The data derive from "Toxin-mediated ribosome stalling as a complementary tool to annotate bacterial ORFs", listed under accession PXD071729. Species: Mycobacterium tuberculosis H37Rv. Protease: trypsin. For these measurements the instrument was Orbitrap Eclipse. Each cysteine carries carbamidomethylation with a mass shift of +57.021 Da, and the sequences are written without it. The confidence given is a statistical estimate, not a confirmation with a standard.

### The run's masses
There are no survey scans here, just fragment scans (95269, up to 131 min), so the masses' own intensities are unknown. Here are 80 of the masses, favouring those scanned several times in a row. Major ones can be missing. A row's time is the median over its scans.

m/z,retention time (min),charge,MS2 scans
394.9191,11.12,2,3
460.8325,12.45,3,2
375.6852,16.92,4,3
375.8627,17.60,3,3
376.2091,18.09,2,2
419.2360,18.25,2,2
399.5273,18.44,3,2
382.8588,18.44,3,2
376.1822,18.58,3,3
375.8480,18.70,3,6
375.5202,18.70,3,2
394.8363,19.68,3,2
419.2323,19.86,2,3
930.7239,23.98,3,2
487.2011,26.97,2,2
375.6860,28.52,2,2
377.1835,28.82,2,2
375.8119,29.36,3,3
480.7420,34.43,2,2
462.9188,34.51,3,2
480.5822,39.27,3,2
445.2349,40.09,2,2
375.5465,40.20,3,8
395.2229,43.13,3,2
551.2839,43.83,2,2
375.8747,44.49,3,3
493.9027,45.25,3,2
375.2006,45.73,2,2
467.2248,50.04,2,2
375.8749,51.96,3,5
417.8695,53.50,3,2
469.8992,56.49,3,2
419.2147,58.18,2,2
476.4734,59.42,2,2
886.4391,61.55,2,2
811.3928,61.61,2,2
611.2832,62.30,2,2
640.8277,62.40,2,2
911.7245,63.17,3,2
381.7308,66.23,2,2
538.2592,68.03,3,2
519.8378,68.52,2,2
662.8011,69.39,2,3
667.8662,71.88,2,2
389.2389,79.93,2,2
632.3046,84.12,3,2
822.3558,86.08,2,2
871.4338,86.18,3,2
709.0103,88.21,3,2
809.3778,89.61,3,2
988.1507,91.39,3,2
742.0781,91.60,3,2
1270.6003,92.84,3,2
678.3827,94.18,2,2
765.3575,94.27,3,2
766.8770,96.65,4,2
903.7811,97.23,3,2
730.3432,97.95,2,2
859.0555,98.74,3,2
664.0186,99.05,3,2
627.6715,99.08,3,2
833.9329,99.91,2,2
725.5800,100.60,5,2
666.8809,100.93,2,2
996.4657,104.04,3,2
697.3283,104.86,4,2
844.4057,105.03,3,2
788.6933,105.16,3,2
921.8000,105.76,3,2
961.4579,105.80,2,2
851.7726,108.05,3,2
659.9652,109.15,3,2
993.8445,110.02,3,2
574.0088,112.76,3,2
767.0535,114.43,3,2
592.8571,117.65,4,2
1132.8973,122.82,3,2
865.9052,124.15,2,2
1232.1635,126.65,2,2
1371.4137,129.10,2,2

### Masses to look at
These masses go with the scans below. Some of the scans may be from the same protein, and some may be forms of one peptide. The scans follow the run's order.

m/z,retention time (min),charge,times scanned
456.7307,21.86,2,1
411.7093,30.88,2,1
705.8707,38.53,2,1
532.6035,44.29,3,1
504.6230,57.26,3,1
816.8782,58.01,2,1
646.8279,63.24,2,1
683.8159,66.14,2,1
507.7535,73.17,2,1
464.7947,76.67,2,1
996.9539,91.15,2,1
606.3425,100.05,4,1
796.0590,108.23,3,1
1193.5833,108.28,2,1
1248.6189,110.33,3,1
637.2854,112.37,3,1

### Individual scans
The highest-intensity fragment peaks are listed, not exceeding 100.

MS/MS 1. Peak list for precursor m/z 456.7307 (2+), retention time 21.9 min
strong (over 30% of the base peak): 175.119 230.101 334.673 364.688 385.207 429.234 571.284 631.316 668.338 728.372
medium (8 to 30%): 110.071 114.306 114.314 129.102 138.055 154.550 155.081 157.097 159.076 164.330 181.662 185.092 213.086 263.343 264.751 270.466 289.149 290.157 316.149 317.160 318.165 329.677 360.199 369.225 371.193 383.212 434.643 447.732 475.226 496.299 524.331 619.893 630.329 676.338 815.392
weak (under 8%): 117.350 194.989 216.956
Top candidate: PSPGVDGQR
Probability correct: 99%
Protein: DUF3145 domain-containing protein (Rv2256c, O53530)
Peak identities:
157.097 a2
175.119 y1
185.092 b2
360.199 y3
364.688 y7^2+
475.226 y4
631.316 y6
728.372 y7

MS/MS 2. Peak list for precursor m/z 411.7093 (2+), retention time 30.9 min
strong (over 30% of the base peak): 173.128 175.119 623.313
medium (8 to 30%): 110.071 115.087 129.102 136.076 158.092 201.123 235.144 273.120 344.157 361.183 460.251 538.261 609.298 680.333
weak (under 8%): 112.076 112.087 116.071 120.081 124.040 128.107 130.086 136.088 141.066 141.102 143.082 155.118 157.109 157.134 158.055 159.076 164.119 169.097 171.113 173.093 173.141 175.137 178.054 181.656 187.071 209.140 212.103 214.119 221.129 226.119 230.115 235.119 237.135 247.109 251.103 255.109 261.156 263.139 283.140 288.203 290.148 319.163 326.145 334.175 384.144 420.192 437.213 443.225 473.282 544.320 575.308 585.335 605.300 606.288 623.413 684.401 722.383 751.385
Top candidate: AAAATFDR
Probability correct: 99%
Protein: Arginine biosynthesis bifunctional protein ArgJ (argJ, P9WPZ3)
Peak identities:
112.087 R-NH3 immonium
115.087 a2
120.081 F immonium
143.082 b2
157.109 y1-H2O
158.092 y1-NH3
175.119 y1
214.119 b3
273.120 y2-NH3
290.148 y2
420.192 y3-NH3
437.213 y3
538.261 y4
609.298 y5
680.333 y6
Likely co-fragmented peptide: TVYVADR (2+, m/z 412.22): b2 201.123, y3 361.183, y4 460.251, y5 623.313, y6 722.383

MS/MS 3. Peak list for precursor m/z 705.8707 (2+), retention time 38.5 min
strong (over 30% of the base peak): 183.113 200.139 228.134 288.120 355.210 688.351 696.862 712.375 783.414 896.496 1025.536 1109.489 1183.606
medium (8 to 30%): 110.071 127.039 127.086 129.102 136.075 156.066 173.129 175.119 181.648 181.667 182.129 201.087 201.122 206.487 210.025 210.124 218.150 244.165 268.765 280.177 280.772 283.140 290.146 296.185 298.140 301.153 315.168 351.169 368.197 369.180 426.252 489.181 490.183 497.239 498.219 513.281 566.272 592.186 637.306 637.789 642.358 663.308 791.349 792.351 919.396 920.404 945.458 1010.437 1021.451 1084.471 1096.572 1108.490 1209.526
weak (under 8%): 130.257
Top candidate: QVSAEIAAQSAHAK
Probability correct: 99%
Protein: Probable phosphomannomutase PmmA (PMM) (Phosphomannose mutase) (pmmA, O86374)
Peak identities:
110.071 H immonium
129.102 y1-H2O
200.139 a2
201.087 AE internal
201.122 y2-NH3
210.124 b2-H2O
218.150 y2
228.134 b2
288.120 SAE internal
298.140 b3-NH3
315.168 b3
355.210 y3
368.197 b4-H2O
369.180 b4-NH3
426.252 y4
497.239 b5-H2O
498.219 b5-NH3
513.281 y5
696.862 parent-H2O^2+
712.375 y7
783.414 y8
896.496 y9
1025.536 y10
1096.572 y11
1183.606 y12

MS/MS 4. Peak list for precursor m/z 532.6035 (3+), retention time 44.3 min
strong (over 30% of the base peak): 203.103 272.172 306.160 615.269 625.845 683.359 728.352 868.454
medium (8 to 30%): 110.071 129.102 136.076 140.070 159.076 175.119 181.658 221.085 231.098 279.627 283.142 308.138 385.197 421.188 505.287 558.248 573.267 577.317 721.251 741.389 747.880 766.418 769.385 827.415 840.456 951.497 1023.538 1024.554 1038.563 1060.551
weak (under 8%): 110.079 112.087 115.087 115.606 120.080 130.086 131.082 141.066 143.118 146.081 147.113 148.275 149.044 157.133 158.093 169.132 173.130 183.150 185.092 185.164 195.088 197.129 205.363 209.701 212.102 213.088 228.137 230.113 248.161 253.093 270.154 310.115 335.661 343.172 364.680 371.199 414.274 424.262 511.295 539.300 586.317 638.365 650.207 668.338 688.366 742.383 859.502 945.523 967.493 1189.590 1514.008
Top candidate: TEDARPVVIGHDMR
Probability correct: 99%
Protein: Probable phosphomannomutase PmmA (PMM) (Phosphomannose mutase) (pmmA, O86374)
Peak identities:
110.071 H immonium
112.087 R-NH3 immonium
158.093 y1-NH3
169.132 PV-CO internal
175.119 y1
195.088 GH internal
197.129 PV internal
203.103 a2
213.088 b2-H2O
231.098 b2
253.093 HD internal
279.627 y4^2+
306.160 y2
308.138 y5^2+
310.115 GHD internal
335.661 b6^2+
343.172 DAR internal
364.680 y6^2+
385.197 b7^2+
421.188 y3
558.248 y4
573.267 b5
615.269 y5
625.845 y11^2+
683.359 y12^2+
728.352 y6
741.389 a7
747.880 y13^2+
769.385 b7
827.415 y7
840.456 a8
868.454 b8
1023.538 y9
1038.563 b10

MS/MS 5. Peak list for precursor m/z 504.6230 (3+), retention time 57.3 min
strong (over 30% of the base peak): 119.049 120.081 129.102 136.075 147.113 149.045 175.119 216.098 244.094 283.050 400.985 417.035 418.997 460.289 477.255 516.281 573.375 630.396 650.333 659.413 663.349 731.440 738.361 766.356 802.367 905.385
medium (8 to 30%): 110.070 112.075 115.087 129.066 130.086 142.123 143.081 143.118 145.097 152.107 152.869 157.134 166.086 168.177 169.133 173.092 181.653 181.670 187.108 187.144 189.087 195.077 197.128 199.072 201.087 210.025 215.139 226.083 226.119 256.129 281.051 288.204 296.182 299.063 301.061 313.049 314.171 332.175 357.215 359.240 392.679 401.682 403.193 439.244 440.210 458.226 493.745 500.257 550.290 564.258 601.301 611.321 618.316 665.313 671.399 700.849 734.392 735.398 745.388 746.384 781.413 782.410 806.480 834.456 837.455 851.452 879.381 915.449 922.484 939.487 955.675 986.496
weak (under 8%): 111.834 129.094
Top candidate: AAAKPVGADTGLTAIR
Probability correct: 99%
Protein: Probable phosphomannomutase PmmA (PMM) (Phosphomannose mutase) (pmmA, O86374)
Peak identities:
115.087 a2
143.081 b2
175.119 y1
288.204 y2
357.215 y7-H2O^2+
359.240 y3
460.289 y4
573.375 y5
630.396 y6
731.440 y7
781.413 b9
939.487 b11

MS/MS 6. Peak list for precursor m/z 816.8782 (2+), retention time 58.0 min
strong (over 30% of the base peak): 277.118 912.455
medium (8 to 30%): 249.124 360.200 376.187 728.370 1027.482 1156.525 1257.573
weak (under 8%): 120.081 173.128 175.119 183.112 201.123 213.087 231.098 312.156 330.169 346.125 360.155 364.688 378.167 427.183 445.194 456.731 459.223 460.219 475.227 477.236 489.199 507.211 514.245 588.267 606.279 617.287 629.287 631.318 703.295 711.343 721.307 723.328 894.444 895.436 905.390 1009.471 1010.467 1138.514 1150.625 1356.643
Compared with scan 1, the neutral mass is about 720.29 Da heavier. The peaks in common include scan 1's y1, y3, y4, y6, y7 and y7^2+. Shifted by that mass: scan 1's b2 to 905.390 (b8 here).
Top candidate: FEVTEDPSPGVDGQR
Probability correct: 99%
Protein: DUF3145 domain-containing protein (Rv2256c, O53530)
Peak identities:
120.081 F immonium
173.128 VT-CO internal
175.119 y1
183.112 VT-H2O internal
201.123 VT internal
213.087 DP internal
231.098 TE internal
249.124 a2
277.118 b2
312.156 EVT-H2O internal
330.169 EVT internal
346.125 TED internal
360.200 y3
364.688 y7^2+
376.187 b3
445.194 VTED internal
456.731 y9^2+
459.223 b4-H2O
475.227 y4
477.236 b4
514.245 y10^2+
588.267 b5-H2O
606.279 b5
629.287 y12^2+
631.318 y6
703.295 b6-H2O
711.343 y7-NH3
721.307 b6
728.370 y7
894.444 y9-H2O
895.436 y9-NH3
905.390 b8
912.455 y9
1009.471 y10-H2O
1027.482 y10
1138.514 y11-H2O
1156.525 y11
1257.573 y12
1356.643 y13

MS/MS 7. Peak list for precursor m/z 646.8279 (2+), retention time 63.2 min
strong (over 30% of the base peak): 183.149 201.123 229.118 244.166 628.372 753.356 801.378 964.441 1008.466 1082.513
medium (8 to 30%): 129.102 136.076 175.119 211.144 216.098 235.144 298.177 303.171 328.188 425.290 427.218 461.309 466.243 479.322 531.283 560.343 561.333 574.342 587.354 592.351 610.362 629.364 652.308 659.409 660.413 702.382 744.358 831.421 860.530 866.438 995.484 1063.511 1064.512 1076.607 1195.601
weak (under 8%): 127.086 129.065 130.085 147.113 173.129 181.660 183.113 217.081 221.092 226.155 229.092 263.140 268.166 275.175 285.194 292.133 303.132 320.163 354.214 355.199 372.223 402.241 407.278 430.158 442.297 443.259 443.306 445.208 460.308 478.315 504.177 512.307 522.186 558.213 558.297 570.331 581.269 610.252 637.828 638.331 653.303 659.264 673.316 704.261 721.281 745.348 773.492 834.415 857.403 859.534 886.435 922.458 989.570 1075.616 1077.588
Top candidate: PLSELTADYQR
Probability correct: 99%
Protein: Probable phosphomannomutase PmmA (PMM) (Phosphomannose mutase) (pmmA, O86374)
Peak identities:
136.076 Y immonium
175.119 y1
183.149 a2
211.144 b2
298.177 b3
427.218 b4
466.243 y3
581.269 y4
637.828 parent-H2O^2+
638.331 parent-H2O^2+ iso1
652.308 y5
753.356 y6
866.438 y7
995.484 y8
1064.512 y9-H2O
1082.513 y9
1195.601 y10

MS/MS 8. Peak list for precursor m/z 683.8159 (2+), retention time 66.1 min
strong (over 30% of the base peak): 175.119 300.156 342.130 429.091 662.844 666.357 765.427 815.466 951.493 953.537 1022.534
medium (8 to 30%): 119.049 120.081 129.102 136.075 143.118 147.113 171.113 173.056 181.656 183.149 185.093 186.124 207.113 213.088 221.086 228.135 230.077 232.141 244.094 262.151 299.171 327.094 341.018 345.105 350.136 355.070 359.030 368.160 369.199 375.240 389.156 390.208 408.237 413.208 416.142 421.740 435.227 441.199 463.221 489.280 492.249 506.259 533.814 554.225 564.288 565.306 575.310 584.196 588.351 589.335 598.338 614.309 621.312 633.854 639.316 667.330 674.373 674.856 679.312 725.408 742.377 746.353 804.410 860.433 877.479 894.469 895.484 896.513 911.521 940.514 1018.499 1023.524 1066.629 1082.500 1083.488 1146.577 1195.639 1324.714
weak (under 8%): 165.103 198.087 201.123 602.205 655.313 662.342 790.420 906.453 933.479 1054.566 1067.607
Top candidate: DGGDAGEVTW[+3.9949]LSR
Probability correct: 90%
Protein: DUF3145 domain-containing protein (Rv2256c, O53530)
Peak identities:
173.056 b2
175.119 y1
230.077 b3
244.094 GDA internal
262.151 y2
327.094 b4-H2O
345.105 b4
416.142 b5
492.249 TW[+3.9949]LS internal
565.306 y4
584.196 b7-H2O
602.205 b7
666.357 y5
765.427 y6
894.469 y7
933.479 y8-H2O
951.493 y8
1022.534 y9

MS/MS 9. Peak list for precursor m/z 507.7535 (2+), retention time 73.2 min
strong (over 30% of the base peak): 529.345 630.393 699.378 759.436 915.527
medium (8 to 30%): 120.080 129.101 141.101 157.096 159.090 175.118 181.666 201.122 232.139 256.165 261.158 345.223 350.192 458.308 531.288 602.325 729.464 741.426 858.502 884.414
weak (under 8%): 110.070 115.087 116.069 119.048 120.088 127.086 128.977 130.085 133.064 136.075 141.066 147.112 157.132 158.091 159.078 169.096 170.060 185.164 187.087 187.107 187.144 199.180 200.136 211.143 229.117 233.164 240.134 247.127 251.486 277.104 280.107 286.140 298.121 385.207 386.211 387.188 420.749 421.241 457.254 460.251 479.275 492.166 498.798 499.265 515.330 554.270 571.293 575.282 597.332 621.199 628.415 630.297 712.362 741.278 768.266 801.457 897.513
Top candidate: [+42.0106]-SWPAAAVDR
Probability correct: 85%
Not ruled out: none of these 15%
Protein: Probable phosphomannomutase PmmA (PMM) (Phosphomannose mutase) (pmmA, O86374)
Peak identities:
158.091 y1-NH3
159.090 W immonium
175.118 y1
298.121 b2-H2O
350.192 y7^2+
460.251 y4
531.288 y5
602.325 y6
699.378 y7
Likely co-fragmented peptide: ADVTLQLVR (2+, m/z 507.80): b3 286.140, b4 387.188, y4 515.330, y5 628.415, y6 729.464

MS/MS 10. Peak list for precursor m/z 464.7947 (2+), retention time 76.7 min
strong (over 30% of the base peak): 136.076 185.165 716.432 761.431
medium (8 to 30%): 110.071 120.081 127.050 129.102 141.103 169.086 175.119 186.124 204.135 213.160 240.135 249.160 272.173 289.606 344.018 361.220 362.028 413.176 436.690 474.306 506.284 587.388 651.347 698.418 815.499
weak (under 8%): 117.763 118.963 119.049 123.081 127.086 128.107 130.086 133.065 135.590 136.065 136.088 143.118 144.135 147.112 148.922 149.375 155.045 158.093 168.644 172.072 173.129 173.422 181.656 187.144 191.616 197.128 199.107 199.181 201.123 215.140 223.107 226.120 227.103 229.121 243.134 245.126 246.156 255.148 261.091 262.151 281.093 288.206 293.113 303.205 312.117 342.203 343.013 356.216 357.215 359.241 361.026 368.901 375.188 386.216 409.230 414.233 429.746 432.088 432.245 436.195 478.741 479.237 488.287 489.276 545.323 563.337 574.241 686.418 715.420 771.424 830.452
Top candidate: LVELLVSR
Probability correct: 99%
Protein: DJ-1/PfpI family protein (yajL, A0A062WKV8)
Peak identities:
158.093 y1-NH3
175.119 y1
185.165 a2
213.160 b2
245.126 y2-NH3
262.151 y2
342.203 b3
356.216 ELL internal
361.220 y3
474.306 y4
587.388 y5
698.418 y6-H2O
716.432 y6
815.499 y7

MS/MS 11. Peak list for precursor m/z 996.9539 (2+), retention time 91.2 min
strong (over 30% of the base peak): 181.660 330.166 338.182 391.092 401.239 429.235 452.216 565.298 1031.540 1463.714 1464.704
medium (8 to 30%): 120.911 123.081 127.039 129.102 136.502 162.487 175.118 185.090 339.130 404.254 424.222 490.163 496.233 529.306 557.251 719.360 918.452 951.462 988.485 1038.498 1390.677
Top candidate: VCDDLCAQLQADAEGVTK
Probability correct: 90%
Protein: Arginine biosynthesis bifunctional protein ArgJ (argJ, P9WPZ3)
Peak identities:
129.102 y1-H2O
404.254 y4
490.163 b4
719.360 y7
918.452 y9
1031.540 y10
1390.677 y13

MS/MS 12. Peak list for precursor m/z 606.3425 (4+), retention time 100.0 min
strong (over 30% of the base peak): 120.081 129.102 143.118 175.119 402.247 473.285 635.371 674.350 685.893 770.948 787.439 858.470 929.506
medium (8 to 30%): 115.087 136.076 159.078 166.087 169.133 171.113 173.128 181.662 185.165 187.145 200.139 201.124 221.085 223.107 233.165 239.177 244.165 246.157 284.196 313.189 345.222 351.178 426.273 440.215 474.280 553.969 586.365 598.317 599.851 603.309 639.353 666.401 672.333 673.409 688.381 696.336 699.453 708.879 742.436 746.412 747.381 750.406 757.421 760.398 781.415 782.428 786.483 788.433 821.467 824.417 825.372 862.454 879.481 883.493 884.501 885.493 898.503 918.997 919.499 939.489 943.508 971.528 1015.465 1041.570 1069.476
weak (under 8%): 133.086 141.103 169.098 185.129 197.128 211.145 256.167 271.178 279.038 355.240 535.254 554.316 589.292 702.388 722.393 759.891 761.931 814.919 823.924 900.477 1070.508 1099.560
Compared with scan 5, the neutral mass is about 910.49 Da heavier. Shared peaks include scan 5's b9, b11 and y1.
Top candidate: AAAKPVGADTGLTAIRDDLIAGVAR
Probability correct: 99%
Protein: Probable phosphomannomutase PmmA (PMM) (Phosphomannose mutase) (pmmA, O86374)
Peak identities:
115.087 a2
175.119 y1
246.157 y2
271.178 AAK internal
345.222 y3
402.247 y4
440.215 PVGAD internal
473.285 y5
586.365 y6
599.851 y11^2+
635.371 y12^2+
666.401 b8
685.893 y13^2+
699.453 y7
742.436 y14^2+
770.948 y15^2+
781.415 b9
821.467 y16^2+
862.454 b18^2+
918.997 b19^2+
919.499 b19^2+ iso1
929.506 y9
939.489 b11

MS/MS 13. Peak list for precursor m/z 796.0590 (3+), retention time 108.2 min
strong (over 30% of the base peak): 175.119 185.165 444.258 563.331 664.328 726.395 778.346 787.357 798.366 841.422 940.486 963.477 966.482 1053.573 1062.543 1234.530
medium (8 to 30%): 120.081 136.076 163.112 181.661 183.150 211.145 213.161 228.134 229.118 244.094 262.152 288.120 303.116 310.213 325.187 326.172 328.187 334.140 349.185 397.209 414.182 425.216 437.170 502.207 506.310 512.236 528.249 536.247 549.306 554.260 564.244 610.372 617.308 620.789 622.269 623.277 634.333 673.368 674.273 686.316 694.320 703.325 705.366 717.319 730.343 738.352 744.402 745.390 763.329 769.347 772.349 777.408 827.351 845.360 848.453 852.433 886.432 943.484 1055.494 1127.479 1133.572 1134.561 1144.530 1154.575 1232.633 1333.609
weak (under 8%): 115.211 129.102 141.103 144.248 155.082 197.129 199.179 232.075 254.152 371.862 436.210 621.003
Top candidate: YDGTPGTIADQDVLVDYGAFLR
Probability correct: 90%
Protein: Probable phosphomannomutase PmmA (PMM) (Phosphomannose mutase) (pmmA, O86374)
Peak identities:
120.081 F immonium
136.076 Y immonium
175.119 y1
328.187 DVL internal
437.170 b4
506.310 y4
563.331 y5
634.333 y11^2+
674.273 b7-H2O
726.395 y6
787.357 b8-H2O
841.422 y7
940.486 y8
966.482 y18-H2O^2+
1053.573 y9
1234.530 b12
1333.609 b13

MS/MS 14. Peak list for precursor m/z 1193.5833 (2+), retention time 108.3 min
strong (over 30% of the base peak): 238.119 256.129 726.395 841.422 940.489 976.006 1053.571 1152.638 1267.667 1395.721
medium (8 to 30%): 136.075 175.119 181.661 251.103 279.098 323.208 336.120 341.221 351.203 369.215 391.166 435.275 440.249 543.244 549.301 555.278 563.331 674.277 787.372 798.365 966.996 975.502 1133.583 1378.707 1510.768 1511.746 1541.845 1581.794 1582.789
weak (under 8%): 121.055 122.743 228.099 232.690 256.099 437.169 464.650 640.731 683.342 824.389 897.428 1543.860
Same neutral mass as scan 13, in a different charge state and at about the same time. Shared peaks include scan 13's b4, y1, y5, y6, y7, y8 and y9.
Top candidate: YDGTPGTIADQDVLVDYGAFLR
Probability correct: 99%
Protein: Probable phosphomannomutase PmmA (PMM) (Phosphomannose mutase) (pmmA, O86374)
Peak identities:
136.075 Y immonium
175.119 y1
238.119 GTP-H2O internal
251.103 a2
256.129 GTP internal
279.098 b2
336.120 b3
369.215 PGTI internal
435.275 y3
437.169 b4
440.249 PGTIA internal
555.278 PGTIAD internal
563.331 y5
674.277 b7-H2O
726.395 y6
787.372 b8-H2O
824.389 y7-NH3
841.422 y7
940.489 y8
966.996 y18-NH3^2+
975.502 y18^2+
976.006 y18^2+ iso1
1053.571 y9
1152.638 y10
1267.667 y11
1378.707 y12-NH3
1395.721 y12
1510.768 y13
1581.794 y14
1582.789 y14 iso1

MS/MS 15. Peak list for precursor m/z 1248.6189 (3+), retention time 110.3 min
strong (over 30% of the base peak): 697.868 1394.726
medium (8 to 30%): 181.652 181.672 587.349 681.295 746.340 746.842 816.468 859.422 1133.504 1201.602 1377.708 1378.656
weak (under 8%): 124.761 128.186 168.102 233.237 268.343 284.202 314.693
Top candidate: LDIDGSCSTNDTVLLLSSGASEIPPAQADLDEAVLR with an M+1 precursor
Probability correct: 60%
Not ruled out: none of these 40%
Protein: Arginine biosynthesis bifunctional protein ArgJ (argJ, P9WPZ3), if the peptide is right
Peak identities:
587.349 y5
697.868 y13^2+
1377.708 y13-NH3
1394.726 y13

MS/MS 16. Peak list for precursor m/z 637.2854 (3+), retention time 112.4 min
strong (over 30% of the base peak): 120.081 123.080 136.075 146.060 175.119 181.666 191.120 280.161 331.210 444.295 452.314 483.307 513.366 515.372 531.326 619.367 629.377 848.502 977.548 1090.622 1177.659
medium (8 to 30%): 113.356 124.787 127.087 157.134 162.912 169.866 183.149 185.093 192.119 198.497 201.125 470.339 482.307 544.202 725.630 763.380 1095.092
Top candidate: not identified

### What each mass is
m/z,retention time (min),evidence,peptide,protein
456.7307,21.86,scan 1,PSPGVDGQR,DUF3145 domain-containing protein (O53530)
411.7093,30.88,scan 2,AAAATFDR,argJ
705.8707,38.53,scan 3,QVSAEIAAQSAHAK,pmmA
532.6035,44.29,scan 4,TEDARPVVIGHDMR,pmmA
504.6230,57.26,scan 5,AAAKPVGADTGLTAIR,pmmA
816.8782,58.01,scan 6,FEVTEDPSPGVDGQR,DUF3145 domain-containing protein (O53530)
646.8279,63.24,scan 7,PLSELTADYQR,pmmA
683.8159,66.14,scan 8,DGGDAGEVTW[+3.9949]LSR,DUF3145 domain-containing protein (O53530)
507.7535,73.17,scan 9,[+42.0106]-SWPAAAVDR,pmmA
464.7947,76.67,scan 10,LVELLVSR,yajL
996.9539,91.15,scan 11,VCDDLCAQLQADAEGVTK,argJ
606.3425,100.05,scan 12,AAAKPVGADTGLTAIRDDLIAGVAR,pmmA
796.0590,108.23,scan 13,YDGTPGTIADQDVLVDYGAFLR,pmmA
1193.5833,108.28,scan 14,YDGTPGTIADQDVLVDYGAFLR,pmmA
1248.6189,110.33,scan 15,LDIDGSCSTNDTVLLLSSGASEIPPAQADLDEAVLR with an M+1 precursor (uncertain),"argJ, if the peptide is right"
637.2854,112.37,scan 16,unlabelled,-

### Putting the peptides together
- Scans 1, 6 and 8: 3 peptides of DUF3145 domain-containing protein (Rv2256c, O53530). These scans cover residues 89-103 and 162-174 of its 177 residues.
- Scans 2 and 11: 2 peptides of Arginine biosynthesis bifunctional protein ArgJ (argJ, P9WPZ3). These scans cover residues 223-230 and 267-284 of its 404 residues. Scan 15 may belong here too.
- Scans 3, 4, 5, 7, 9, 12, 13 and 14: 7 peptides of Probable phosphomannomutase PmmA (PMM) (Phosphomannose mutase) (pmmA, O86374). These scans cover residues 2-10, 43-56, 119-165, 362-372 and 449-462 of its 465 residues.